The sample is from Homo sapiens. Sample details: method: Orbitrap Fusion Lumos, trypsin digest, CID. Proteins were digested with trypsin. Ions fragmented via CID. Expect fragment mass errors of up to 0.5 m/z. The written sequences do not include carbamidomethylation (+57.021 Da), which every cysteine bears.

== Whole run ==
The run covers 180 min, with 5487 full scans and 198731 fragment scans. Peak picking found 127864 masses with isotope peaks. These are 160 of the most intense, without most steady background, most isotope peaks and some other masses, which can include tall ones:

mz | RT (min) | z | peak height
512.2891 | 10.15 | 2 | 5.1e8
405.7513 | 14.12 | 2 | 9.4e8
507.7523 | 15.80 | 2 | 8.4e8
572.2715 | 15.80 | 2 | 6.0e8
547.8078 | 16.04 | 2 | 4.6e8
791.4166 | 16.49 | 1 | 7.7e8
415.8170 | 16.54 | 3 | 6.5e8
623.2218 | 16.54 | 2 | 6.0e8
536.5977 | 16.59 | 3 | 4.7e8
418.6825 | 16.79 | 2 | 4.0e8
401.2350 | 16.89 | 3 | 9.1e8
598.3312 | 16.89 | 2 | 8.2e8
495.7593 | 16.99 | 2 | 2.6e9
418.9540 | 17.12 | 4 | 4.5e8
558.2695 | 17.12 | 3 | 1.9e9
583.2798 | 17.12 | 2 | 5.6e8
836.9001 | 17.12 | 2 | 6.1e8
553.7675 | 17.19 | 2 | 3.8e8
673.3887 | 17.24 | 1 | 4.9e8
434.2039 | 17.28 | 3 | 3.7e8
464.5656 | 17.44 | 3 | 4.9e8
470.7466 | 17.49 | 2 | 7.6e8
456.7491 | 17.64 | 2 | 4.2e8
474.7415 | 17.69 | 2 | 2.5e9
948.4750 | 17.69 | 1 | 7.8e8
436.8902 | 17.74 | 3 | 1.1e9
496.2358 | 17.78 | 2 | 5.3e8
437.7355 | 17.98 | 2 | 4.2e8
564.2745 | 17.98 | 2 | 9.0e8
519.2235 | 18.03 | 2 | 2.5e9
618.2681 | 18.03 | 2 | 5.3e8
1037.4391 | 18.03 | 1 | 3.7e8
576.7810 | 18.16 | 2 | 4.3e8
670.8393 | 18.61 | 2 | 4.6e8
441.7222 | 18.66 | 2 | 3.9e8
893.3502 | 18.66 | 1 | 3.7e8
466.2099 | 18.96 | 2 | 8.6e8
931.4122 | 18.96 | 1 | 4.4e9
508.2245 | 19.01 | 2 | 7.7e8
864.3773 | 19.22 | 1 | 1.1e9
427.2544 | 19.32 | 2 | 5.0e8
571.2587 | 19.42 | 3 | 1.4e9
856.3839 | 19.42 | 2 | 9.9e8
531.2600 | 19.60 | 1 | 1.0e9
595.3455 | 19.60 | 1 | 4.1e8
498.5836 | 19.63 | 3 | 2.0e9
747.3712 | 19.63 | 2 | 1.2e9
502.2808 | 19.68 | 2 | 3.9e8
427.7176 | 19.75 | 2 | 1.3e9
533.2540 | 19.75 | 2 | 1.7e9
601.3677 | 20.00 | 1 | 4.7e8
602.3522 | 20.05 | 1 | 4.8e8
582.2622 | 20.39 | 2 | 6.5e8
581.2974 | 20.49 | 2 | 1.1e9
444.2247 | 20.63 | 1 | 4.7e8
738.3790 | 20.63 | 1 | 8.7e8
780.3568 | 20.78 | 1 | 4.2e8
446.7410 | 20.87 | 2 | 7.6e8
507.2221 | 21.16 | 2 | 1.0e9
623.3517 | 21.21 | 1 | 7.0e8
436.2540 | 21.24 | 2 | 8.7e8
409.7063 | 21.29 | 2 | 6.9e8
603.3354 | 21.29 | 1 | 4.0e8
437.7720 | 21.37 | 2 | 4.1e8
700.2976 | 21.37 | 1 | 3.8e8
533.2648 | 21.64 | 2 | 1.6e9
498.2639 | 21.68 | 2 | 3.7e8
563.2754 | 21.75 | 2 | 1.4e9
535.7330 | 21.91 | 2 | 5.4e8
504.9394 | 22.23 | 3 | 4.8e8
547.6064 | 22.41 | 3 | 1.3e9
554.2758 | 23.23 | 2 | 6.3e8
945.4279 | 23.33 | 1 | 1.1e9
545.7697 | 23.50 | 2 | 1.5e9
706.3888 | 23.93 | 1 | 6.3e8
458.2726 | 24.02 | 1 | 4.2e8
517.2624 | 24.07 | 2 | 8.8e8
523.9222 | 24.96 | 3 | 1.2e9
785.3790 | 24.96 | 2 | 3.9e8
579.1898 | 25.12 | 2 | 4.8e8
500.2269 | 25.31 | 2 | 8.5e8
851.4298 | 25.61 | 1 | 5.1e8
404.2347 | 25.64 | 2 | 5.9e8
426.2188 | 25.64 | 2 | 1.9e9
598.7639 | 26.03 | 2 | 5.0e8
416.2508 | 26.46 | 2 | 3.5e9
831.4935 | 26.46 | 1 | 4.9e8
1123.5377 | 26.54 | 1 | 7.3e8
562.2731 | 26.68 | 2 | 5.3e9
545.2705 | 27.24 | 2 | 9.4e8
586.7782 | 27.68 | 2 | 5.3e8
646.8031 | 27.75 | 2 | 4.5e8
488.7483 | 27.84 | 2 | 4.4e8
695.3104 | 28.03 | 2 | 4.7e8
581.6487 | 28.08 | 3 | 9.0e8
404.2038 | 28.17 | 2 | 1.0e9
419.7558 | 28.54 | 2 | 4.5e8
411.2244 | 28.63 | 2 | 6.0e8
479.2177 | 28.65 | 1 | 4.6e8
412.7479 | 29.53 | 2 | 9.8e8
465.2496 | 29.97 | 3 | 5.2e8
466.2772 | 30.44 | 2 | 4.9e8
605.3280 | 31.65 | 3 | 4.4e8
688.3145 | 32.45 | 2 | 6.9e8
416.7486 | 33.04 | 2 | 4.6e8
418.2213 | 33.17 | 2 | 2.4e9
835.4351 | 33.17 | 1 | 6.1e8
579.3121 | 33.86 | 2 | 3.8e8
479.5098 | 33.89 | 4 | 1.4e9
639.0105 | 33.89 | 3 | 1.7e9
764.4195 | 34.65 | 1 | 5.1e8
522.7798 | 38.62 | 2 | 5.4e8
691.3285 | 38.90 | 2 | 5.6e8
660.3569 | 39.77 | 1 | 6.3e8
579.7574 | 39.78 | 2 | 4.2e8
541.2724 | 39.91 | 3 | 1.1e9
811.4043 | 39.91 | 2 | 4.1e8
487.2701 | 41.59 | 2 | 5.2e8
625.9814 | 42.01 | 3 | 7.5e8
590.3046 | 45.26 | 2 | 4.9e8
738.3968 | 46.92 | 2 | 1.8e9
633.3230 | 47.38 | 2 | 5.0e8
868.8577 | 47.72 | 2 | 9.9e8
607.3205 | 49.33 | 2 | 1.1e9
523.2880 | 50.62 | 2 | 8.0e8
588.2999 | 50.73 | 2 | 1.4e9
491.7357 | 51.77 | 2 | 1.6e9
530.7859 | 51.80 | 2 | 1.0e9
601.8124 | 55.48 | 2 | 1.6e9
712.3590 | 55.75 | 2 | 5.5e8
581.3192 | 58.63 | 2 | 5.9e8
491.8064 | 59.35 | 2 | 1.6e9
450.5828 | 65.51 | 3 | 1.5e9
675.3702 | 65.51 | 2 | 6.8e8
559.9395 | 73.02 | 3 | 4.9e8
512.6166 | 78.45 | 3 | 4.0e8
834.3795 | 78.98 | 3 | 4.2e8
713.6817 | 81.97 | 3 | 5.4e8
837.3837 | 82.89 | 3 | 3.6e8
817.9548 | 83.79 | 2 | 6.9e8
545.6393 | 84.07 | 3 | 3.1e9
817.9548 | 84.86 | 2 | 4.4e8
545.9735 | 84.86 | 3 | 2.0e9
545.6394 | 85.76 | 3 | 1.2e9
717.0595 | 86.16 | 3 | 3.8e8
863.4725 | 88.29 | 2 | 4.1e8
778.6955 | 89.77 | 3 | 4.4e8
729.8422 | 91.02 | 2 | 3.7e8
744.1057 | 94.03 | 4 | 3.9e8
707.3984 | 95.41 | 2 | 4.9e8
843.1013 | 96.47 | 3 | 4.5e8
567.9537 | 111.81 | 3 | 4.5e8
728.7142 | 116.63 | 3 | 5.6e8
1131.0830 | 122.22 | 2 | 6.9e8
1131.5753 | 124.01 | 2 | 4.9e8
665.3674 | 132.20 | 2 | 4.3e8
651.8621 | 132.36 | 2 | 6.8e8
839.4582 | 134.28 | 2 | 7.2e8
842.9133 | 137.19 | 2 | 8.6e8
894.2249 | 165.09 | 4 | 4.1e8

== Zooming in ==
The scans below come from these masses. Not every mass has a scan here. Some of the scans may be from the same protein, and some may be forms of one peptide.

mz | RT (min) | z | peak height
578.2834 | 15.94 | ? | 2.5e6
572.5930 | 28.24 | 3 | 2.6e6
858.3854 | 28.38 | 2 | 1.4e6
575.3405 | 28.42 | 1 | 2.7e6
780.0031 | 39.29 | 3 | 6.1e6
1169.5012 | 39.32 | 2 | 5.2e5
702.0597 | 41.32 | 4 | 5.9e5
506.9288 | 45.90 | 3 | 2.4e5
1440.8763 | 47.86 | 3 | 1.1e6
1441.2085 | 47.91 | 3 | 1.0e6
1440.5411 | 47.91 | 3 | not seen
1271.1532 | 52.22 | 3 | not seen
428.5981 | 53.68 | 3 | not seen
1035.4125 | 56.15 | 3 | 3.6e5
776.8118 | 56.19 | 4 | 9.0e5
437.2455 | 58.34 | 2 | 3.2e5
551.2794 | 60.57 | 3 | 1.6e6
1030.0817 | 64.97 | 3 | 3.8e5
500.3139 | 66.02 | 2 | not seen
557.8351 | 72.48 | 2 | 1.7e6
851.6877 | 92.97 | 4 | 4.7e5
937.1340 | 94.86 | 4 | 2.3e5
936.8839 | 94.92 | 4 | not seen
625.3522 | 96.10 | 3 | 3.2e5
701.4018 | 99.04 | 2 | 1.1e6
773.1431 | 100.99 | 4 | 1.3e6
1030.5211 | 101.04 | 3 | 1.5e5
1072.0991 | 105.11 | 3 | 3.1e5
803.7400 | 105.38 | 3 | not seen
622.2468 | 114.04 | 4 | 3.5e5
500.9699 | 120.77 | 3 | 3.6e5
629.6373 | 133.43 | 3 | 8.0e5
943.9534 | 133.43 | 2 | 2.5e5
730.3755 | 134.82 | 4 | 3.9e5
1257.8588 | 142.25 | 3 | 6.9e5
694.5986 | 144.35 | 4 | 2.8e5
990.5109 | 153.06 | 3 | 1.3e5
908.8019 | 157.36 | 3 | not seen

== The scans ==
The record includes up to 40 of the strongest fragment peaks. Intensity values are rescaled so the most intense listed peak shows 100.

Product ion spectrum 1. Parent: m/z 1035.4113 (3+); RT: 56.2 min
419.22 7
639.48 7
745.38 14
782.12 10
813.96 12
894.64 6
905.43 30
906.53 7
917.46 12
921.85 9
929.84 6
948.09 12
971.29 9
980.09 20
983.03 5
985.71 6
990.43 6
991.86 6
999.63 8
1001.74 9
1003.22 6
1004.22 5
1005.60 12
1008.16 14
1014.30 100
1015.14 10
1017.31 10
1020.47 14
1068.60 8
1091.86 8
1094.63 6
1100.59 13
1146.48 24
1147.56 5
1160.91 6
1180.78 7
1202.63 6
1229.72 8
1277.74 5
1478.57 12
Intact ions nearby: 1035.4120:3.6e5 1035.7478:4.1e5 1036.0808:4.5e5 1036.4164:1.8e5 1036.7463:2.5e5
Plausible peptides: {"AWLCDRDNDCGDM(+15.99)SDEKDCPTQPFR": 0.90}
Protein: Low-density lipoprotein receptor-related protein 2 (LRP2, P98164)
Peak annotations:
y(3)	419.22
y(6)	745.38
y(7)	905.43
y(8)	1020.47
y(10)	1277.74
y(10)^2+	639.48
y(16)^2+	980.09
y(18)^2+	1094.63
b(7)	917.46
b(9)	1146.48
b(12)	1478.57
b(18)^2+	1100.59
b(8)-NH3	1014.30
y(7) isotope	906.53
b(8)-NH3 isotope	1015.14
b(9) isotope	1147.56

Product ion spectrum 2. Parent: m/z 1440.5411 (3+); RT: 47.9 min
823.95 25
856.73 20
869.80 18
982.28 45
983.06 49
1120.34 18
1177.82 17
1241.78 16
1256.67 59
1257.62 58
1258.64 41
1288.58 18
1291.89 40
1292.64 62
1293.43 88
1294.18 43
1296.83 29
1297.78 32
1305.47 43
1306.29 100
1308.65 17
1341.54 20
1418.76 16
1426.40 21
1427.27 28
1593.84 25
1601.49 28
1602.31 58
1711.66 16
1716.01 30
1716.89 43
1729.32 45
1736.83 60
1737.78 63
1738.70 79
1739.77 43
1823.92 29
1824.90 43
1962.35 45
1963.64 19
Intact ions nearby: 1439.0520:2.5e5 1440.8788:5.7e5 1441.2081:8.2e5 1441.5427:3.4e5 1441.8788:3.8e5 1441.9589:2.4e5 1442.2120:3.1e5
Plausible peptides: {"NWVCDTDNDCGDGSDEKNCNSTETCQPSQFNCPN(+0.98)HR": 0.20, "NWVCDTDNDCGDGSDEKNCNSTETCQPSQFN(+0.98)CPNHR": 0.15, "NWVCDTDNDCGDGSDEKNCNSTETCQPSQ(+0.98)FNCPNHR": 0.05, "NWVCDTDNDCGDGSDEKNCNSTETCQ(+0.98)PSQFNCPNHR": 0.05, "anything else": 0.55}
Protein: Low-density lipoprotein receptor-related protein 2 (LRP2, P98164), if the peptide is right
Peak annotations (first sequence):
y(13)^2+	823.95
y(16)	1963.64
y(21)^2+	1305.47
b(9)	1120.34
b(15)	1711.66

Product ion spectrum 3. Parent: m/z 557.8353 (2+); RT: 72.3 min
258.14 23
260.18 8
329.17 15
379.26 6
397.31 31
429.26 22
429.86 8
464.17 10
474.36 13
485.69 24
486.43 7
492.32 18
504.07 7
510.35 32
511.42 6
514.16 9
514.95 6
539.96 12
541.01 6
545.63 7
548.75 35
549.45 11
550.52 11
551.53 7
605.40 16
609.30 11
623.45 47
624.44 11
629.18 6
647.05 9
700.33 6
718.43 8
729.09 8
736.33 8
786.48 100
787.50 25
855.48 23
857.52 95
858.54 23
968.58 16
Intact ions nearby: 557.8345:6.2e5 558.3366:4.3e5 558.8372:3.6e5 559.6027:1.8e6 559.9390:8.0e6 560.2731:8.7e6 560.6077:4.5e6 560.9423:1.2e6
Plausible peptides: {"SGIAYILHLK": 0.99}
Protein: Low-density lipoprotein receptor-related protein 2 (LRP2, P98164)
Peak annotations:
y(2)	260.18
y(3)	397.31
y(4)	510.35
y(5)	623.45
y(6)	786.48
y(7)	857.52
y(7)^2+	429.26
b(3)	258.14
b(4)	329.17
b(6)	605.40
b(7)	718.43
b(8)	855.48
b(9)	968.58
y(3)-H2O	379.26
b(7)-H2O	700.33
b(5) or y(4)-H2O	492.32
parent-H2O^2+	548.75
y(4) isotope	511.42
y(5) isotope	624.44
y(6) isotope	787.50
y(7) isotope	858.54

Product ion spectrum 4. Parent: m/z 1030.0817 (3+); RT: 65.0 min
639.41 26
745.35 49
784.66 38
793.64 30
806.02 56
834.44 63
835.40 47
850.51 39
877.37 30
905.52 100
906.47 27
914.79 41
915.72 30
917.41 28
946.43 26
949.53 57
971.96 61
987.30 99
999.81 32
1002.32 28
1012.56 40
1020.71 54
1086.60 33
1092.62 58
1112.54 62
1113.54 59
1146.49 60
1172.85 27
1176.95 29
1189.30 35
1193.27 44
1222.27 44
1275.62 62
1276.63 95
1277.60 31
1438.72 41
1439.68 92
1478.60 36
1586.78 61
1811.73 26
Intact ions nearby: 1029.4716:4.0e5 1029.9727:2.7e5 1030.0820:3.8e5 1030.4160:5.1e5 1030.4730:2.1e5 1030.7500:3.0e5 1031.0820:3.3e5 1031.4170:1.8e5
Compared with scan 1, this peptide measures about 15.99 Da lighter. Recurring here: that scan's b(7), b(9), b(12), y(6), y(7), y(10) and y(10)^2+. Shifted by that mass, divided by the ion's charge: that scan's b(18)^2+ to 1092.62, y(16)^2+ to 971.96, y(18)^2+ to 1086.60.
Plausible peptides: {"AWLCDRDNDCGDMSDEKDCPTQPFR": 0.90}
Protein: Low-density lipoprotein receptor-related protein 2 (LRP2, P98164)
Peak annotations:
y(6)	745.35
y(7)	905.52
y(10)	1277.60
y(10)^2+	639.41
y(13)^2+	806.02
y(16)^2+	971.96
y(18)^2+	1086.60
y(20)^2+	1222.27
b(7)	917.41
b(9)	1146.49
b(12)	1478.60
b(15)	1811.73
b(18)^2+	1092.62
b(19)^2+	1172.85

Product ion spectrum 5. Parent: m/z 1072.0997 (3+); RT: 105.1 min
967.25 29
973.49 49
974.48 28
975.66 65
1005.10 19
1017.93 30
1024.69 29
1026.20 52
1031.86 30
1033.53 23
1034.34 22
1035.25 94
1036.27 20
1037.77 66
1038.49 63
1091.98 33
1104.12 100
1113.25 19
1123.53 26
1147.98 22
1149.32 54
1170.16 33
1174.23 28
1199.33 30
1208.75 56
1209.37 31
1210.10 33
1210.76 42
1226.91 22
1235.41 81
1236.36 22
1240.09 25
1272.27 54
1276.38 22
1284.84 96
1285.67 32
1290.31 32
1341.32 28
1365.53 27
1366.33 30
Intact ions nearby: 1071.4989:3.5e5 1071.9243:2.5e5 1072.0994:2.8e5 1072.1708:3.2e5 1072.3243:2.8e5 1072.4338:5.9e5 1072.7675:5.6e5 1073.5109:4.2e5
Plausible peptides: {"DSSDEIN(+0.98)CTEICLHNEFSCGNGECIPR": 0.50, "DSSDEINCTEICLHN(+0.98)EFSCGNGECIPR": 0.05, "anything else": 0.45}
Protein: Low-density lipoprotein receptor-related protein 2 (LRP2, P98164), if the peptide is right
Peak annotations (first sequence):
y(10)	1149.32
y(16)^2+	975.66
y(17)^2+	1031.86
y(20)^2+	1226.91
y(21)^2+	1284.84
y(22)^2+	1341.32
b(17)^2+	1033.53
b(19)-H2O^2+	1147.98

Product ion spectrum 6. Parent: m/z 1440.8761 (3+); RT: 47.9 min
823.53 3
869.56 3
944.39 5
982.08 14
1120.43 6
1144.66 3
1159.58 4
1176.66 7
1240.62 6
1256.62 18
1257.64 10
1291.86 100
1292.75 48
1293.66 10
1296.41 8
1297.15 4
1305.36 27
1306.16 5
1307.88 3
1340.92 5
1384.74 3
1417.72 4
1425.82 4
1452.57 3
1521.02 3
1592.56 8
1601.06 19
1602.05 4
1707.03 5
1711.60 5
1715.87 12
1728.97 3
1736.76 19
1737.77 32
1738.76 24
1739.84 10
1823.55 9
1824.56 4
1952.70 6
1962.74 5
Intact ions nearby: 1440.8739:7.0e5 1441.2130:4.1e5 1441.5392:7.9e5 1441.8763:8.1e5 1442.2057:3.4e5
Plausible peptides: {"NWVCDTDNDCGDGSDEKNCN(+0.98)STETCQPSQFNCPNHR picked at isotope +1": 0.50, "NWVCDTDNDCGDGSDEKN(+0.98)CN(+0.98)STETCQPSQFNCPNHR": 0.15, "NWVCDTDNDCGDGSDEKN(+0.98)CNSTETCQPSQFNCPNHR picked at isotope +1": 0.15, "anything else": 0.20}
Protein: Low-density lipoprotein receptor-related protein 2 (LRP2, P98164)
Peak annotations (first sequence):
y(7)	944.39
y(9)	1159.58
y(10)	1256.62
y(11)	1384.74
y(13)^2+	823.53
y(16)	1962.74
y(16)^2+	982.08
y(19)^2+	1176.66
y(20)^2+	1240.62
y(21)^2+	1305.36
y(27)^2+	1601.06
b(9)	1120.43
b(12)	1452.57
b(15)	1711.60
y(31)^2+ or b(16)-NH3	1823.55
y(10) isotope	1257.64

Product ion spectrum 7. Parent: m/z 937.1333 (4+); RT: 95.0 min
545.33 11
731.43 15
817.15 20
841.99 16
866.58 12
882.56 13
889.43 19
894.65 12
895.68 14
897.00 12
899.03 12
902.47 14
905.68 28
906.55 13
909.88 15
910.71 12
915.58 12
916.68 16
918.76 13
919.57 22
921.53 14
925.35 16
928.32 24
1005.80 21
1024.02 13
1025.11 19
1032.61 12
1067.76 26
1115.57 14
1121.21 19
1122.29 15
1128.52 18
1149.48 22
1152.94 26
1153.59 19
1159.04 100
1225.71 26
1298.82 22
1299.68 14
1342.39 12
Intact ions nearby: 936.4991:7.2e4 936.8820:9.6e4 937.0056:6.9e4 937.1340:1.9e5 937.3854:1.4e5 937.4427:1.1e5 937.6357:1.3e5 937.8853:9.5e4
Plausible peptides: {"VDCRDSSDEINCTEICLHN(+0.98)EFSCGNGECIPR picked at isotope +1": 0.45, "VDCRDSSDEIN(+0.98)CTEICLHNEFSCGNGECIPR picked at isotope +1": 0.35, "VDCRDSSDEIN(+0.98)CTEICLHN(+0.98)EFSCGNGECIPR": 0.05, "anything else": 0.15}
Protein: Low-density lipoprotein receptor-related protein 2 (LRP2, P98164)
Peak annotations (first sequence):
y(4)	545.33
y(6)	731.43
y(8)	902.47
y(10)	1149.48
y(17)^2+	1032.61
y(22)^3+	894.65
b(20)^3+	817.15
b(21)^2+	1298.82
b(22)^2+	1342.39
b(27)^3+	1067.76

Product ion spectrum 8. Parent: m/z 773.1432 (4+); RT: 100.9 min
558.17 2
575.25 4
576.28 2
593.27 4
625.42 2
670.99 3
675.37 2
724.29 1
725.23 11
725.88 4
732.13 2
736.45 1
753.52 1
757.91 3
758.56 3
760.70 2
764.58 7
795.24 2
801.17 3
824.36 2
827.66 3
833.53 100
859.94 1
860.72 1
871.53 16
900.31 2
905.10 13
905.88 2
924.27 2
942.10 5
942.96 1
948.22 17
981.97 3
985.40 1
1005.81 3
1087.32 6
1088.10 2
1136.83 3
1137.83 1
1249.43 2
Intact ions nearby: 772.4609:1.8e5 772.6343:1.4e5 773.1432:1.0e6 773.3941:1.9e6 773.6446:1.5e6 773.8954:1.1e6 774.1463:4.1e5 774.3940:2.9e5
Plausible peptides: {"FTETNPQVYYQASLRPYGVTVYHSLR": 0.99}
Protein: Low-density lipoprotein receptor-related protein 2 (LRP2, P98164)
Peak annotations:
y(16)^2+	924.27
y(17)^2+	1005.81
y(17)^3+	670.99
y(18)^2+	1087.32
y(18)^3+	725.23
y(19)^2+	1136.83
y(21)^2+	1249.43
y(21)^3+	833.53
y(22)^3+	871.53
y(23)^3+	905.10
b(5)	593.27
b(5)-H2O	575.25
y(24)^3+ or b(16)^2+	948.22

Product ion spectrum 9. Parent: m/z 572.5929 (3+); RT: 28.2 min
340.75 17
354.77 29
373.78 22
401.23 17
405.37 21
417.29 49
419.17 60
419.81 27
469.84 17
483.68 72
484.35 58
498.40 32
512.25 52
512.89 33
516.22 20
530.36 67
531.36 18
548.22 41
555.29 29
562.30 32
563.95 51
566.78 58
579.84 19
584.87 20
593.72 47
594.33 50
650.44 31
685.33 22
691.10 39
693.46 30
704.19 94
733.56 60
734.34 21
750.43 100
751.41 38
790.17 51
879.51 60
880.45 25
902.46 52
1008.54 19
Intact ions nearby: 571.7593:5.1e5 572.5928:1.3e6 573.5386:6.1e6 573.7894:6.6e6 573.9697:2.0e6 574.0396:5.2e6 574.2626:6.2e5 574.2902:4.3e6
Plausible peptides: {"HLCHCEEGYILER": 0.99}
Protein: Low-density lipoprotein receptor-related protein 2 (LRP2, P98164)
Peak annotations:
y(3)	417.29
y(4)	530.36
y(5)	693.46
y(6)	750.43
y(7)	879.51
y(8)	1008.54
y(11)^2+	733.56
y(12)^2+	790.17
b(4)	548.22
b(5)^2+	354.77
b(6)^2+	419.17
b(7)^2+	483.68
b(8)^2+	512.25
b(9)^2+	593.72
b(10)^2+	650.44
y(9)^2+ or b(9)-H2O^2+	584.87
parent-H2O^3+	566.78
y(4) isotope	531.36
y(6) isotope	751.41
y(7) isotope	880.45

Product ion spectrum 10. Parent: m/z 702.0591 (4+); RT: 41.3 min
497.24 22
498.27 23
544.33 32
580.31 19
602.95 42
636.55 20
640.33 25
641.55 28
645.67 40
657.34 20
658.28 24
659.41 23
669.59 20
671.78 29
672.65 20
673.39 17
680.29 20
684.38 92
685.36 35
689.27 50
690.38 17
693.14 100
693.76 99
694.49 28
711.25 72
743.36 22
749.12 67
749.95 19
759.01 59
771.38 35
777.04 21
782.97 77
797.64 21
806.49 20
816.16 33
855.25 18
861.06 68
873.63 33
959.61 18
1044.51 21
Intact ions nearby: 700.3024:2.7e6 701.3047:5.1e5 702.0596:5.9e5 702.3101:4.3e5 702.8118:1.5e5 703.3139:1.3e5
Plausible peptides: {"QPYATNPCKDNN(+0.98)GGCEQVCVLSHR": 0.60, "QPYATNPCKDN(+0.98)NGGCEQVCVLSHR": 0.10, "QPYATNPCKDNNGGCEQ(+0.98)VCVLSHR": 0.05, "anything else": 0.25}
Protein: Low-density lipoprotein receptor-related protein 2 (LRP2, P98164), if the peptide is right
Peak annotations (first sequence):
y(6)	771.38
y(13)^2+	759.01
y(14)^2+	816.16
y(15)^2+	873.63
y(18)^3+	711.25
y(19)^3+	749.12
y(20)^3+	782.97
y(21)^3+	806.49
y(22)^3+	861.06
b(6)-H2O	657.34
b(6)-NH3	658.28
b(17)-H2O^2+	959.61
y(14)^3+ or b(5)-NH3	544.33

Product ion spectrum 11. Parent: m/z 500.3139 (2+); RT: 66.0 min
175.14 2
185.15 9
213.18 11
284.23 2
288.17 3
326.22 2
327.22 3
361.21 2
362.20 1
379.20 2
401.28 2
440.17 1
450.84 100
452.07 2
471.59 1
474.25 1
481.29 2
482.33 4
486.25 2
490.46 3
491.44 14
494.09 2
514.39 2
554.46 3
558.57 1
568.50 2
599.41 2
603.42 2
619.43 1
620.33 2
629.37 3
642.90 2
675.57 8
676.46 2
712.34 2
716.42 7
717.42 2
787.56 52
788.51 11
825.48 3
Plausible peptides: {"VIASDLIIR": 0.99}
Protein: Low-density lipoprotein receptor-related protein 2 (LRP2, P98164)
Peak annotations:
y(1)	175.14
y(2)	288.17
y(3)	401.28
y(4)	514.39
y(5)	629.37
y(6)	716.42
y(7)	787.56
y(8)^2+	450.84
b(2)	213.18
b(3)	284.23
b(5)	486.25
b(6)	599.41
b(7)	712.34
b(8)	825.48
a(2)	185.15
parent-H2O^2+	491.44
y(6) isotope	717.42
y(7) isotope	788.51

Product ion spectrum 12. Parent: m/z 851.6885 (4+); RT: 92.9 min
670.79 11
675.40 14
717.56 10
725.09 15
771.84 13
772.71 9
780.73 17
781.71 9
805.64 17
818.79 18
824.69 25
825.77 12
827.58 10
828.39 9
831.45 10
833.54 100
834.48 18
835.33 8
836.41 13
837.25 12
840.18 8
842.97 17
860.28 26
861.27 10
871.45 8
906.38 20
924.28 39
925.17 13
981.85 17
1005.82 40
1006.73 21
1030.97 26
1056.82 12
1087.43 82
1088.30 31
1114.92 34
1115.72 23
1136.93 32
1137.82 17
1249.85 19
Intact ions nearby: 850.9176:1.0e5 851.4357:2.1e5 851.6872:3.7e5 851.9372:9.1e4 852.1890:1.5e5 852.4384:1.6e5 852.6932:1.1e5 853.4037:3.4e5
Plausible peptides: {"ANKFTETNPQVYYQASLRPYGVTVYHSLR picked at isotope +1": 0.90}
Protein: Low-density lipoprotein receptor-related protein 2 (LRP2, P98164)
Peak annotations:
y(5)	675.40
y(14)^2+	824.69
y(15)^2+	860.28
y(16)^2+	924.28
y(17)^2+	1005.82
y(18)^2+	1087.43
y(19)^2+	1136.93
y(21)^3+	833.54
b(8)	906.38
b(14)^2+	842.97
b(18)^2+	1056.82

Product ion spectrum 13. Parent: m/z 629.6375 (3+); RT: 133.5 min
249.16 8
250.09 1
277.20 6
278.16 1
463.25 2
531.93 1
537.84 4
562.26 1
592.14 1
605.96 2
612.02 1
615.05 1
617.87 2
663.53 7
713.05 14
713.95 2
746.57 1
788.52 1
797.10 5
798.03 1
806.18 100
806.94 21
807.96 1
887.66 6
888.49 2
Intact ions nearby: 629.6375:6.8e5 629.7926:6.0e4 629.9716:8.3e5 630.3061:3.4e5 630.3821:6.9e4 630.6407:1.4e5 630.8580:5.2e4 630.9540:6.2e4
Plausible peptides: {"LYWVDAYFDKIEHST": 0.90}
Protein: Low-density lipoprotein receptor-related protein 2 (LRP2, P98164)
Peak annotations:
y(11)^2+	663.53
y(12)^2+	713.05
y(13)^2+	806.18
y(13)^3+	537.84
y(14)^2+	887.66
b(2)	277.20
b(3)	463.25
y(13)-H2O^2+	797.10
a(2)	249.16

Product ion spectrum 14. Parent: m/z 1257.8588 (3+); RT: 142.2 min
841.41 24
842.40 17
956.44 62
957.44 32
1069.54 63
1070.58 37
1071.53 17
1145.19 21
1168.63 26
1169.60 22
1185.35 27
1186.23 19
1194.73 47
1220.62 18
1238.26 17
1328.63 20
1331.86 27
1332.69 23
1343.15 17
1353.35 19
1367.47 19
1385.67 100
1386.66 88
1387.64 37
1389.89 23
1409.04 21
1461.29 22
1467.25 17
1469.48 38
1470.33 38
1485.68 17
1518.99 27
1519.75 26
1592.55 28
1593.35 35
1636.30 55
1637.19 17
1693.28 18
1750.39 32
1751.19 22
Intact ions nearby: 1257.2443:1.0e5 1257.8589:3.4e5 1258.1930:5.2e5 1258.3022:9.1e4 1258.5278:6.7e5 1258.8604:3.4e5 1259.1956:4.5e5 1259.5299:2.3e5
Plausible peptides: {"CIDLSFVCDGDKDCVDGSDEVGCVLN(+0.98)CTASQFK": 0.60, "CIDLSFVCDGDKDCVDGSDEVGCVLNCTASQ(+0.98)FK": 0.25, "anything else": 0.15}
Protein: Low-density lipoprotein receptor-related protein 2 (LRP2, P98164)
Peak annotations (first sequence):
y(7)	841.41
y(8)	956.44
y(9)	1069.54
y(10)	1168.63
y(11)	1328.63
y(12)	1385.67
y(24)^2+	1331.86
y(26)^2+	1469.48
y(27)^2+	1518.99
y(28)^2+	1592.55
b(25)^2+	1409.04
b(24)-H2O^2+	1343.15
y(7) isotope	842.40
y(8) isotope	957.44
y(9) isotope	1070.58
y(10) isotope	1169.60
y(12) isotope	1386.66

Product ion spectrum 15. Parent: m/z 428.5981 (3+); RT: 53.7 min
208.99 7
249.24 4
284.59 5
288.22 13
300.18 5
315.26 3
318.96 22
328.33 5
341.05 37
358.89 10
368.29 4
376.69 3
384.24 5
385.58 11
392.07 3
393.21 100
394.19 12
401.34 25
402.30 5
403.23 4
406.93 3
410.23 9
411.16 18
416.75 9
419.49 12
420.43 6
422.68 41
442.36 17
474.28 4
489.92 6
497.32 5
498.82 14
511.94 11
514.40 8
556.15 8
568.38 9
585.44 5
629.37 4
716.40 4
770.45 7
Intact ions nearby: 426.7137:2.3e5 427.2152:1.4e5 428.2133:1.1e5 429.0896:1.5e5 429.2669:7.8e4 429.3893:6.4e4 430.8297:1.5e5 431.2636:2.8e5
Compared with scan 11, this peptide measures about 284.16 Da heavier. The peaks in common include scan 11's y(2), y(3), y(4), y(5) and y(6). Moved by the same mass: that scan's b(3) to 568.38 (b(5) here), b(5) to 770.45 (b(7) here).
Plausible peptides: {"RQVIASDLIIR": 0.99}
Protein: Low-density lipoprotein receptor-related protein 2 (LRP2, P98164)
Peak annotations:
y(2)	288.22
y(3)	401.34
y(4)	514.40
y(5)	629.37
y(5)^2+	315.26
y(6)	716.40
y(6)^2+	358.89
b(5)	568.38
b(6)^2+	328.33
b(7)	770.45
b(8)^2+	442.36
b(9)^2+	498.82
parent-H2O^3+	422.68
y(3) isotope	402.30

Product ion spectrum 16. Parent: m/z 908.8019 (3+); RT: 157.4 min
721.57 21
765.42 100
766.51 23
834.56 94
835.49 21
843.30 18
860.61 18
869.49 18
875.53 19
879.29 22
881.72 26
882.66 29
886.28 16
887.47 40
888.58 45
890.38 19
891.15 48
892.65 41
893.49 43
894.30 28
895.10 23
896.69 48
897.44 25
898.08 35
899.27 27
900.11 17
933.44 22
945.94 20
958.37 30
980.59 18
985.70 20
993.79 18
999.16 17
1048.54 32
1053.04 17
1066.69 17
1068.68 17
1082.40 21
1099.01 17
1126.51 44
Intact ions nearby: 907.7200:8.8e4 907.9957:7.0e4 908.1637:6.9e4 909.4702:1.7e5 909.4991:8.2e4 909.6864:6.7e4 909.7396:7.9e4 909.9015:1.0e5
Plausible peptides: {"GLVLQPLLPQTQDSWDPAPPPSDPGV": 0.60, "anything else": 0.40}
Protein: Osteoclast-associated immunoglobulin-like receptor (OSCAR, Q8IYS5), if the peptide is right
Peak annotations:
y(8)	765.42
y(10)	933.44
y(11)	1048.54
b(7)	721.57
b(8)	834.56
b(16)^2+	896.69
b(18)^2+	980.59
b(21)^2+	1126.51
b(16)-H2O^2+	887.47
y(8) isotope	766.51
b(8) isotope	835.49

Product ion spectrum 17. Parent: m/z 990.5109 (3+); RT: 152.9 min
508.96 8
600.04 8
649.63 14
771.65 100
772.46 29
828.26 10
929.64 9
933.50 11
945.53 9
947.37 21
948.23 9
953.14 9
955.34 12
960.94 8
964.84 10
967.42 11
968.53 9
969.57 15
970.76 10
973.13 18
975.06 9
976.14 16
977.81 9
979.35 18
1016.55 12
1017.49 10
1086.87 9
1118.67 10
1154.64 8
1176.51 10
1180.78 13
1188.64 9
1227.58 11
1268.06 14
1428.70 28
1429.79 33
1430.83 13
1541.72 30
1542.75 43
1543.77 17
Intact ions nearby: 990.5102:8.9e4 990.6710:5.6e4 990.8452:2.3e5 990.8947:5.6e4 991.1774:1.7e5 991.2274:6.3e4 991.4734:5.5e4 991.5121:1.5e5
Plausible peptides: {"LRDADVQFLASVLPPDTDPAFFEHLR": 0.60, "anything else": 0.40}
Protein: Nicotinate phosphoribosyltransferase (NAPRT, Q6XQN6), if the peptide is right
Peak annotations:
y(8)	1016.55
y(13)	1541.72
y(13)^2+	771.65
y(14)^2+	828.26
y(19)^2+	1086.87
y(25)^3+	953.14
b(8)	945.53
b(18)^2+	977.81
a(11)	1188.64
b(13) or y(25)^2+	1428.70

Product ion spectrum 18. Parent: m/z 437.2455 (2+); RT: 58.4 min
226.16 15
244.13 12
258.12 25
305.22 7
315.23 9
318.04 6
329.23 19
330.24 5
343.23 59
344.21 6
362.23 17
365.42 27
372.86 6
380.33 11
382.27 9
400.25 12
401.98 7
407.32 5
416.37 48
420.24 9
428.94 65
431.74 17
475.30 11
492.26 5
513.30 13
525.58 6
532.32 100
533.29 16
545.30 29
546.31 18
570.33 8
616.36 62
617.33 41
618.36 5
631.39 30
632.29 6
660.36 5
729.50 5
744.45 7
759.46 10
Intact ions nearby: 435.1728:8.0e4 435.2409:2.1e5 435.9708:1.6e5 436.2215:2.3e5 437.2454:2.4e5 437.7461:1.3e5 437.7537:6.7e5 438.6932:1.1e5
Against scan 3, this peptide measures about 241.18 Da lighter. The peaks in common include that scan's b(3) and b(4). Moved by the same mass: that scan's y(5) to 382.27 (y(3) here), y(6) to 545.30 (y(4) here), y(7) to 616.36 (y(5) here).
Plausible peptides: {"SGIAYILH": 0.95}
Protein: Low-density lipoprotein receptor-related protein 2 (LRP2, P98164)
Peak annotations:
y(3)	382.27
y(4)	545.30
y(5)	616.36
y(6)	729.50
y(6)^2+	365.42
b(3)	258.12
b(4)	329.23
b(5)	492.26

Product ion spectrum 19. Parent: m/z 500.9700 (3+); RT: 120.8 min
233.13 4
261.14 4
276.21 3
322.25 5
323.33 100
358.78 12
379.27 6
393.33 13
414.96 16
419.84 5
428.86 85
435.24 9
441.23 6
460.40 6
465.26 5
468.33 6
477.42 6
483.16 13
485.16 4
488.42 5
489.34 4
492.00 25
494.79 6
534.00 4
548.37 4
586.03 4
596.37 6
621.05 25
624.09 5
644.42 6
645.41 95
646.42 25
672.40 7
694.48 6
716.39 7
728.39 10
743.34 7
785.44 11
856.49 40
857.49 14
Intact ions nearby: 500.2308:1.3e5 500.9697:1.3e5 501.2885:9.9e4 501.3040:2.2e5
Plausible peptides: {"LFKPGEIAPLLFR": 0.99}
Protein: Osteoclast-associated immunoglobulin-like receptor (OSCAR, Q8IYS5)
Peak annotations:
y(2)	322.25
y(3)	435.24
y(4)	548.37
y(5)	645.41
y(5)^2+	323.33
y(6)	716.39
y(6)^2+	358.78
y(11)^2+	621.05
y(12)^2+	694.48
b(2)	261.14
b(6)	672.40
b(7)	785.44
b(7)^2+	393.33
b(8)	856.49
b(8)^2+	428.86
b(9)^2+	477.42
b(10)^2+	534.00
a(2)	233.13
y(5) isotope	646.42
b(8) isotope	857.49

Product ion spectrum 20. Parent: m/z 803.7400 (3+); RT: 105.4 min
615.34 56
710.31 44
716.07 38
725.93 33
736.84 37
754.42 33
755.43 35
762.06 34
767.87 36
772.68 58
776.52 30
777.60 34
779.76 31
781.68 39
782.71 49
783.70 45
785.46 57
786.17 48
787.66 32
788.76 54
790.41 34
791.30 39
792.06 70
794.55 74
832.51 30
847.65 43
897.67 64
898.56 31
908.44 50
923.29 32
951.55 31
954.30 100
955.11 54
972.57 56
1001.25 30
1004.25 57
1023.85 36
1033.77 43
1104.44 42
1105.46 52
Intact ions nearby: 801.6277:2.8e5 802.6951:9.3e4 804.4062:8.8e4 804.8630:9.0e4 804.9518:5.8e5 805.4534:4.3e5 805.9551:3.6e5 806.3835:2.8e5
Plausible peptides: {"SLSN(+0.98)VIAHEISHSWTGNLVTN(+0.98)K": 0.30, "SLSN(+0.98)VIAHEISHSWTGN(+0.98)LVTNK": 0.10, "anything else": 0.60}
Protein: Leukotriene A-4 hydrolase (LTA4H, P09960), if the peptide is right
Peak annotations (first sequence):
y(8)	847.65
y(9)	1033.77
y(18)^2+	1004.25
y(20)^2+	1105.46
b(6)	615.34
b(15)^2+	832.51

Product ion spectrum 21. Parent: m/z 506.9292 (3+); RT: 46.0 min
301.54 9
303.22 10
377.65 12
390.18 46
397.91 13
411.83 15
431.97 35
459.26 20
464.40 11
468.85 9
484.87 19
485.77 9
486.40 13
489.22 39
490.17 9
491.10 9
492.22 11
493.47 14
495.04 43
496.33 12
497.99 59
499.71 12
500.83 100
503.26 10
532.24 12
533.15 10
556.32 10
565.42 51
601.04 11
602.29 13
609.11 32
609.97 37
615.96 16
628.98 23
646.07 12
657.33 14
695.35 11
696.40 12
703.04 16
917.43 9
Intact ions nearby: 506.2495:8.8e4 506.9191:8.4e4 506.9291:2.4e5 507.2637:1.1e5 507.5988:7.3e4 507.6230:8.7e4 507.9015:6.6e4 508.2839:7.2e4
Plausible peptides: {"YHTPSAPYVLSQR": 0.99}
Protein: Osteoclast-associated immunoglobulin-like receptor (OSCAR, Q8IYS5)
Peak annotations:
y(2)	303.22
y(3)	390.18
y(4)	503.26
y(5)	602.29
y(7)^2+	431.97
y(11)^2+	609.97
b(6)	657.33
b(7)^2+	377.65
b(8)	917.43
b(8)^2+	459.26
b(10)^2+	565.42
b(11)^2+	609.11
b(10)-H2O^2+	556.32
parent-H2O^3+	500.83

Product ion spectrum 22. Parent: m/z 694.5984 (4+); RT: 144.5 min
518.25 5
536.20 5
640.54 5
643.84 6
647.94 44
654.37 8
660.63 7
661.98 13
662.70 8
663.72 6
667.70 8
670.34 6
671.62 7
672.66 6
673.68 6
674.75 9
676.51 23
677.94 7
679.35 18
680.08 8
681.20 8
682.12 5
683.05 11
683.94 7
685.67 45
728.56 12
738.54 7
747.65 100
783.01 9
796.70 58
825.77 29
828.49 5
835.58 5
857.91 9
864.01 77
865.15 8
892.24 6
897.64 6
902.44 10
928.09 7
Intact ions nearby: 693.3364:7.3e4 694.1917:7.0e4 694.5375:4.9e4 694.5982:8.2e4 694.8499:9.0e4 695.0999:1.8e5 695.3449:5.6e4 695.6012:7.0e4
Plausible peptides: {"AN(+0.98)DSFGEASIIFSNGRDLLIGDIHGR": 0.30, "ANDSFGEASIIFSN(+0.98)GRDLLIGDIHGR": 0.20, "ANDSFGEASIIFSNGR(+0.98)DLLIGDIHGR": 0.15, "anything else": 0.35}
Protein: Low-density lipoprotein receptor-related protein 2 (LRP2, P98164), if the peptide is right
Peak annotations (first sequence):
y(6)	654.37
y(15)^2+	835.58
y(19)^3+	685.67
y(22)^3+	796.70
y(24)^3+	864.01
y(25)^3+	902.44
b(5)	536.20
b(5)-H2O	518.25
y(21)^3+ or b(15)-H2O^2+	747.65

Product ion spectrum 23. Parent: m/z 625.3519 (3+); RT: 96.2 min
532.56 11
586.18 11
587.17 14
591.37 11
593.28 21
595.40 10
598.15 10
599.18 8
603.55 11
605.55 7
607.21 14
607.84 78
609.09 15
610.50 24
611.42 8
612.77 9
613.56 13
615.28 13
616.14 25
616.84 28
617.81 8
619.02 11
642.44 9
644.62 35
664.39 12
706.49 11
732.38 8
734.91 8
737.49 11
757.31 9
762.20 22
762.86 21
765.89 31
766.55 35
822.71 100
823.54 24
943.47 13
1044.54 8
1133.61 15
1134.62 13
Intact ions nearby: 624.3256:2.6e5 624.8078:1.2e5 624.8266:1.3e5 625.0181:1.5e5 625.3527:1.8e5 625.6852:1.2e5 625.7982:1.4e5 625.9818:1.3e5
Plausible peptides: {"TKLGWPAGVTLDMISKR picked at isotope +1": 0.85, "anything else": 0.15}
Protein: Low-density lipoprotein receptor-related protein 2 (LRP2, P98164)
Peak annotations:
y(12)^2+	644.62
y(14)^2+	765.89
y(15)^2+	822.71
b(5)	586.18
y(6)-NH3	732.38
y(9)-H2O	1044.54
y(13)^2+ or b(7)-NH3	737.49
parent-H2O^3+	619.02

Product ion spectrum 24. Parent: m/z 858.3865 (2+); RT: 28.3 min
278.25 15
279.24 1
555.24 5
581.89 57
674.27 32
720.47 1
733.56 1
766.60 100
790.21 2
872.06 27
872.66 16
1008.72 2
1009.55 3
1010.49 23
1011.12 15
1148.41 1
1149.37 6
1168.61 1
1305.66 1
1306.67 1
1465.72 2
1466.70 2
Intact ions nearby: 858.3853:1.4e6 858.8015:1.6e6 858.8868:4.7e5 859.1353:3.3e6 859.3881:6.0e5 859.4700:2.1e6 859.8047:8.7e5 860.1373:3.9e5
Plausible peptides: {"HLCHCEEGYILER": 0.90}
Protein: Low-density lipoprotein receptor-related protein 2 (LRP2, P98164)
Peak annotations:
y(8)	1008.72

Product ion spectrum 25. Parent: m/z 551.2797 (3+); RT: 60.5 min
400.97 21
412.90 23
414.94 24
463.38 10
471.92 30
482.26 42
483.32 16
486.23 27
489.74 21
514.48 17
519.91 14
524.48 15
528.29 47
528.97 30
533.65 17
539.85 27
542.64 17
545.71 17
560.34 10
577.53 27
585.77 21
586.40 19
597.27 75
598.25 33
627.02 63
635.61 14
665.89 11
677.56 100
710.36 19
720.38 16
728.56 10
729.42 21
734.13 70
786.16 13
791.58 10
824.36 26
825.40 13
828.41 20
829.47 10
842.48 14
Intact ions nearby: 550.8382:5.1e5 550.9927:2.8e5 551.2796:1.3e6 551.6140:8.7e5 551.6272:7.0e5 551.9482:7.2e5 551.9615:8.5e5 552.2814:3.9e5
Plausible peptides: {"VNRIDMVNLDGSYR": 0.99}
Protein: Low-density lipoprotein receptor-related protein 2 (LRP2, P98164)
Peak annotations:
y(4)	482.26
y(5)	597.27
y(6)	710.36
y(7)	824.36
y(7)^2+	412.90
b(6)	729.42
b(7)	828.41
b(7)^2+	414.94
b(8)^2+	471.92
y(7) isotope	825.40
b(7) isotope	829.47

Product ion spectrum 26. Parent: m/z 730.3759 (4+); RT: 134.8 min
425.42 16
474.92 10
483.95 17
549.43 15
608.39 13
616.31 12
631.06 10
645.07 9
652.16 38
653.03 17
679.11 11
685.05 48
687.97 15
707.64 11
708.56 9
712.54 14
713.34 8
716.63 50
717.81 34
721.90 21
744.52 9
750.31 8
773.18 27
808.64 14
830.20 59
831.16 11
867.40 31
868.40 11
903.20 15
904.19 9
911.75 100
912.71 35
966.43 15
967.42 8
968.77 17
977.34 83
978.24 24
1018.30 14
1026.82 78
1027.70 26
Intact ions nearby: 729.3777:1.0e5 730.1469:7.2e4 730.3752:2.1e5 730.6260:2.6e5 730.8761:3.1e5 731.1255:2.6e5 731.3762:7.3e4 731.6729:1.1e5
Plausible peptides: {"WHGGN(+0.98)QSVVMYNIQWPLGIVAVHPSK": 0.55, "WHGGNQ(+0.98)SVVMYNIQWPLGIVAVHPSK": 0.25, "anything else": 0.20}
Protein: Low-density lipoprotein receptor-related protein 2 (LRP2, P98164), if the peptide is right
Peak annotations (first sequence):
y(13)^2+	716.63
y(14)^2+	773.18
y(15)^2+	830.20
y(17)^2+	977.34
y(18)^2+	1026.82
y(18)^3+	685.05
b(8)	867.40
b(9)	966.43
b(9)^2+	483.95
b(11)^2+	631.06
b(12)^2+	687.97
b(13)^2+	744.52
b(14)^2+	808.64
b(7)-H2O	750.31
b(10)^2+ or y(5)-H2O	549.43
y(16)^2+ or y(25)^3+	911.75
b(8) isotope	868.40
b(9) isotope	967.42

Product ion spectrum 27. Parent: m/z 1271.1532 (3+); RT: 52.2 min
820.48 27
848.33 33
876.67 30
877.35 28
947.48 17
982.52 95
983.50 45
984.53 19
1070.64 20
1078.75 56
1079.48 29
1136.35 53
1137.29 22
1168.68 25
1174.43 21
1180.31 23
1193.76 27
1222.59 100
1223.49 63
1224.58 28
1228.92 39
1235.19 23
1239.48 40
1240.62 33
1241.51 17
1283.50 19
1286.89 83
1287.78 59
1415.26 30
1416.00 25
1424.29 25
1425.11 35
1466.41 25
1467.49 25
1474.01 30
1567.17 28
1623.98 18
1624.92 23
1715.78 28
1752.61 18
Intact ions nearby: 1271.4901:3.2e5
Plausible peptides: {"CIYQNWVCDGEDDCKDN(+0.98)GDEDGCESGPHDVHK": 0.55, "anything else": 0.45}
Protein: Low-density lipoprotein receptor-related protein 2 (LRP2, P98164), if the peptide is right
Peak annotations:
y(8)	876.67
y(11)	1222.59
y(13)	1466.41
y(16)^2+	877.35
y(20)^2+	1136.35
y(21)^2+	1193.76
y(23)^2+	1286.89
y(25)^2+	1424.29
y(26)^2+	1474.01
y(27)^2+	1567.17
y(28)^2+	1623.98
y(30)^3+	1180.31
b(9)	1239.48
b(6)-NH3	848.33
b(7)-NH3	947.48
b(20)-H2O^2+	1228.92
y(19)^2+ or b(17)-H2O^2+	1078.75
y(11) isotope	1223.49
b(9) isotope	1240.62
y(13) isotope	1467.49

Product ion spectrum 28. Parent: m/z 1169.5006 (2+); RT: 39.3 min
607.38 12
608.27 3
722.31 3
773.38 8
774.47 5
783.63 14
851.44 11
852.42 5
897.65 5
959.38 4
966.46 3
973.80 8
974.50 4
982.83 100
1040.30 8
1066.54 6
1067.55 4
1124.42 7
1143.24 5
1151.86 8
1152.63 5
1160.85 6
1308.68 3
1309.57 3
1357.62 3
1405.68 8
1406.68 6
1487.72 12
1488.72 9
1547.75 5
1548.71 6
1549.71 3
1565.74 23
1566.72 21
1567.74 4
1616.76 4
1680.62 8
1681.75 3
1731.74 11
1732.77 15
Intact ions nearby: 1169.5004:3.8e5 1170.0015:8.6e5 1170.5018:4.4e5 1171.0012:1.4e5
Plausible peptides: {"VCDGILDCPGREDEN(+0.98)NTSTGK": 0.90, "VCDGILDCPGREDENN(+0.98)TSTGK": 0.05}
Protein: Low-density lipoprotein receptor-related protein 2 (LRP2, P98164)
Peak annotations (first sequence):
y(6)	607.38
y(7)	722.31
y(8)	851.44
y(9)	966.46
y(12)	1308.68
y(13)	1405.68
y(14)	1565.74
y(14)^2+	783.63
y(15)	1680.62
y(16)^2+	897.65
y(18)^2+	982.83
b(7)	773.38
b(13)	1487.72
b(14)	1616.76
b(15)	1731.74
y(14)-H2O	1547.75
y(14)-NH3	1548.71
y(6) isotope	608.27
b(7) isotope	774.47
y(8) isotope	852.42
y(12) isotope	1309.57
y(13) isotope	1406.68
b(13) isotope	1488.72
y(14)-NH3 isotope	1549.71
y(14) isotope	1566.72
y(15) isotope	1681.75

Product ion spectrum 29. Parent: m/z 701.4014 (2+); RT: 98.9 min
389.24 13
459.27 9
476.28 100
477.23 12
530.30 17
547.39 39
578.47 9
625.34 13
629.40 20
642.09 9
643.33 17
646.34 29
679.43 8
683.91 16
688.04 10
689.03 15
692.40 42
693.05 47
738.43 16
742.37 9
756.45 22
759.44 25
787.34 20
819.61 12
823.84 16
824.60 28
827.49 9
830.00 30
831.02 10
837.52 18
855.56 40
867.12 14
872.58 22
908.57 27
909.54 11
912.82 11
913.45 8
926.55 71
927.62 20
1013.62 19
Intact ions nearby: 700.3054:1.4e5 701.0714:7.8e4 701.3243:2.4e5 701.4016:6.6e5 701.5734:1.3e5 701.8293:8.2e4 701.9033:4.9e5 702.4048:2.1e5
Plausible peptides: {"SESLLLLVASQNK": 0.99}
Protein: Low-density lipoprotein receptor-related protein 2 (LRP2, P98164)
Peak annotations:
y(3)	389.24
y(4)	476.28
y(5)	547.39
y(6)	646.34
y(7)	759.44
y(8)	872.58
b(5)	530.30
b(6)	643.33
b(7)	756.45
b(8)	855.56
b(9)	926.55
b(10)	1013.62
y(4)-NH3	459.27
b(6)-H2O	625.34
b(7)-H2O	738.43
b(8)-H2O	837.52
b(9)-H2O	908.57
a(8)	827.49
parent-H2O^2+	692.40
y(4) isotope	477.23
b(9)-H2O isotope	909.54
b(9) isotope	927.62

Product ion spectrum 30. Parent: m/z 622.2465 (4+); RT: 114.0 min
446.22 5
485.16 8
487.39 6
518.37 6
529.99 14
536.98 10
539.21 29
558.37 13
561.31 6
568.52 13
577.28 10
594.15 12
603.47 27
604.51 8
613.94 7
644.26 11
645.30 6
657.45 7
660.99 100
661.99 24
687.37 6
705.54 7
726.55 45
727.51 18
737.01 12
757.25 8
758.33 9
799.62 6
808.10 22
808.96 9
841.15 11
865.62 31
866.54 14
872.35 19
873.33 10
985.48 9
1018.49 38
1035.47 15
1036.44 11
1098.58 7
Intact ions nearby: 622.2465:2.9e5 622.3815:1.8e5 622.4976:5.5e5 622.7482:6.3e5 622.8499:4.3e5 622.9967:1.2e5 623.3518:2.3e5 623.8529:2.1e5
Plausible peptides: {"FMDSYLDYMDFCDYNGHHR": 0.90}
Protein: Low-density lipoprotein receptor-related protein 2 (LRP2, P98164)
Peak annotations:
y(8)^2+	529.99
y(9)^2+	603.47
y(10)^2+	660.99
y(11)^2+	726.55
y(12)^2+	808.10
y(12)^3+	539.21
y(13)^2+	865.62
y(17)^3+	737.01
b(5)	644.26
b(6)	757.25
b(7)	872.35
b(8)	1035.47
b(8)^2+	518.37
b(5) isotope	645.30
b(7) isotope	873.33
b(8) isotope	1036.44

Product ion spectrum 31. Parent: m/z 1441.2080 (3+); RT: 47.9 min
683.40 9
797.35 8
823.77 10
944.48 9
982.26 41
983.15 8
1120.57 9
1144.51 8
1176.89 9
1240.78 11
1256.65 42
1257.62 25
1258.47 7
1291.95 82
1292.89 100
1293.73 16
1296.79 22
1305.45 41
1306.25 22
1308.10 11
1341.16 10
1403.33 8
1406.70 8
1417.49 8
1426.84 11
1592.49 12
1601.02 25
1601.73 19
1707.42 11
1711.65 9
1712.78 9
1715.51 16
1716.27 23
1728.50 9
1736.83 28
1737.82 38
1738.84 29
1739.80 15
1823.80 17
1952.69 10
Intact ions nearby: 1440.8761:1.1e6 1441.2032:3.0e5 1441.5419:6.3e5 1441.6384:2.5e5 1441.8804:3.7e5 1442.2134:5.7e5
Plausible peptides: {"NWVCDTDNDCGDGSDEKNCN(+0.98)STETCQPSQFNCPNHR picked at isotope +2": 0.35, "NWVCDTDNDCGDGSDEKN(+0.98)CNSTETCQPSQFNCPNHR picked at isotope +2": 0.20, "NWVCDTDNDCGDGSDEKNCNSTETCQ(+0.98)PSQFNCPNHR picked at isotope +2": 0.15, "NWVCDTDNDCGDGSDEKNCNSTETCQPSQ(+0.98)FNCPNHR picked at isotope +2": 0.10, "anything else": 0.20}
Protein: Low-density lipoprotein receptor-related protein 2 (LRP2, P98164)
Peak annotations (first sequence):
y(5)	683.40
y(6)	797.35
y(7)	944.48
y(10)	1256.65
y(16)^2+	982.26
y(19)^2+	1176.89
y(20)^2+	1240.78
y(21)^2+	1305.45
y(27)^2+	1601.02
y(29)^2+	1715.51
b(9)	1120.57
b(15)	1711.65
y(10) isotope	1257.62
b(15) isotope	1712.78

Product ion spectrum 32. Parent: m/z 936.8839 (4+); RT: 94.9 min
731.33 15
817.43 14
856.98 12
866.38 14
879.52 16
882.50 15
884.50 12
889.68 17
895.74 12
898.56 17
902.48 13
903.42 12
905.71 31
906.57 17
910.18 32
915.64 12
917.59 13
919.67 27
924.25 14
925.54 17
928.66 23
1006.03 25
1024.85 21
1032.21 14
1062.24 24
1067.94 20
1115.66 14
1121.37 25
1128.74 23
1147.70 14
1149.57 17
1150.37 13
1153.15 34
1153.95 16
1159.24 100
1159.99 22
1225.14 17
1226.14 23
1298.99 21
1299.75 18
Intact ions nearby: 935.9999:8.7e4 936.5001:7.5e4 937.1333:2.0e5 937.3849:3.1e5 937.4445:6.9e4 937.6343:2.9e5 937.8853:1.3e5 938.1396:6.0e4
Plausible peptides: {"VDCRDSSDEINCTEICLHNEFSCGN(+0.98)GECIPR": 0.30, "VDCRDSSDEINCTEICLHN(+0.98)EFSCGNGECIPR": 0.25, "VDCRDSSDEIN(+0.98)CTEICLHNEFSCGNGECIPR": 0.25, "anything else": 0.20}
Protein: Low-density lipoprotein receptor-related protein 2 (LRP2, P98164), if the peptide is right
Peak annotations (first sequence):
y(6)	731.33
y(15)^2+	895.74
y(19)^2+	1147.70
y(21)^3+	856.98

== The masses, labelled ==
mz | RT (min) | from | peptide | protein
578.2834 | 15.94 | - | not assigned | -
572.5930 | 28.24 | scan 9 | HLCHCEEGYILER | LRP2
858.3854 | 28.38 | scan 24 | HLCHCEEGYILER | LRP2
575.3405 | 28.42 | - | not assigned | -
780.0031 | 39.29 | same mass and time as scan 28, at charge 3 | VCDGILDCPGREDEN(+0.98)NTSTGK (site uncertain) | LRP2
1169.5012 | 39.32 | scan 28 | VCDGILDCPGREDEN(+0.98)NTSTGK (site uncertain) | LRP2
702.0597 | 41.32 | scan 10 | QPYATNPCKDNN(+0.98)GGCEQVCVLSHR (uncertain) | LRP2, if the peptide is right
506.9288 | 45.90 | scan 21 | YHTPSAPYVLSQR | OSCAR
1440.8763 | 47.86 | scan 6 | NWVCDTDNDCGDGSDEKNCN(+0.98)STETCQPSQFNCPNHR picked at isotope +1 (uncertain) | LRP2
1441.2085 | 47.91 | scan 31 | NWVCDTDNDCGDGSDEKNCN(+0.98)STETCQPSQFNCPNHR picked at isotope +2 (uncertain) | LRP2
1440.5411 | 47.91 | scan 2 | NWVCDTDNDCGDGSDEKNCNSTETCQPSQFNCPN(+0.98)HR (only a guess) | LRP2, if the peptide is right
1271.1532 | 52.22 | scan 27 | CIYQNWVCDGEDDCKDN(+0.98)GDEDGCESGPHDVHK (uncertain) | LRP2, if the peptide is right
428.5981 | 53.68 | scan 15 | RQVIASDLIIR | LRP2
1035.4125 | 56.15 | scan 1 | AWLCDRDNDCGDM(+15.99)SDEKDCPTQPFR | LRP2
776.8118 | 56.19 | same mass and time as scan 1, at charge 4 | AWLCDRDNDCGDM(+15.99)SDEKDCPTQPFR | LRP2
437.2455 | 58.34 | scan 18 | SGIAYILH | LRP2
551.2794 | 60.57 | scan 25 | VNRIDMVNLDGSYR | LRP2
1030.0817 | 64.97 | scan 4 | AWLCDRDNDCGDMSDEKDCPTQPFR | LRP2
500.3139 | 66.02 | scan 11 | VIASDLIIR | LRP2
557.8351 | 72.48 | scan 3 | SGIAYILHLK | LRP2
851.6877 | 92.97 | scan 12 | ANKFTETNPQVYYQASLRPYGVTVYHSLR picked at isotope +1 | LRP2
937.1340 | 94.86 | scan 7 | VDCRDSSDEINCTEICLHN(+0.98)EFSCGNGECIPR picked at isotope +1 (uncertain) | LRP2
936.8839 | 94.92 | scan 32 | VDCRDSSDEINCTEICLHNEFSCGN(+0.98)GECIPR (only a guess) | LRP2, if the peptide is right
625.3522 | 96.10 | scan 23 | TKLGWPAGVTLDMISKR picked at isotope +1 | LRP2
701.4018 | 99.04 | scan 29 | SESLLLLVASQNK | LRP2
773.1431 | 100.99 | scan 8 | FTETNPQVYYQASLRPYGVTVYHSLR | LRP2
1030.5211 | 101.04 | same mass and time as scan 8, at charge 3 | FTETNPQVYYQASLRPYGVTVYHSLR | LRP2
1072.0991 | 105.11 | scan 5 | DSSDEIN(+0.98)CTEICLHNEFSCGNGECIPR (only a guess) | LRP2, if the peptide is right
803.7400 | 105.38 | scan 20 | SLSN(+0.98)VIAHEISHSWTGNLVTN(+0.98)K (only a guess) | LTA4H, if the peptide is right
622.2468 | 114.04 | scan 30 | FMDSYLDYMDFCDYNGHHR | LRP2
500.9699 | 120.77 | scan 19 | LFKPGEIAPLLFR | OSCAR
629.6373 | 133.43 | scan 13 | LYWVDAYFDKIEHST | LRP2
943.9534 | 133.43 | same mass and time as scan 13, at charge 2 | LYWVDAYFDKIEHST | LRP2
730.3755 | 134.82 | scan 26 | WHGGN(+0.98)QSVVMYNIQWPLGIVAVHPSK (uncertain) | LRP2, if the peptide is right
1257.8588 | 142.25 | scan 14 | CIDLSFVCDGDKDCVDGSDEVGCVLN(+0.98)CTASQFK (site uncertain) | LRP2
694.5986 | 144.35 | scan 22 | AN(+0.98)DSFGEASIIFSNGRDLLIGDIHGR (only a guess) | LRP2, if the peptide is right
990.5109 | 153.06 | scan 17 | LRDADVQFLASVLPPDTDPAFFEHLR (uncertain) | NAPRT, if the peptide is right
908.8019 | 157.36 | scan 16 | GLVLQPLLPQTQDSWDPAPPPSDPGV (uncertain) | OSCAR, if the peptide is right

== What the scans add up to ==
- Scans 1, 3, 4, 6, 7, 8, 9, 11, 12, 13, 14, 15, 18, 23, 24, 25, 28, 29, 30 and 31: 17 peptides of Low-density lipoprotein receptor-related protein 2 (LRP2, P98164). These scans cover residues 168-198, 285-305, 369-381, 488-501, 554-570, 627-655, 884-898, 952-961, 1125-1193, 1287-1311, 1433-1445 and 1614-1643 of its 4655 residues. Scans 2, 5, 10, 22, 26, 27 and 32 may belong here too.
- Scans 19 and 21: 2 peptides of Osteoclast-associated immunoglobulin-like receptor (OSCAR, Q8IYS5). These scans cover residues 64-76 and 197-209 of its 282 residues. Scan 16 may belong here too.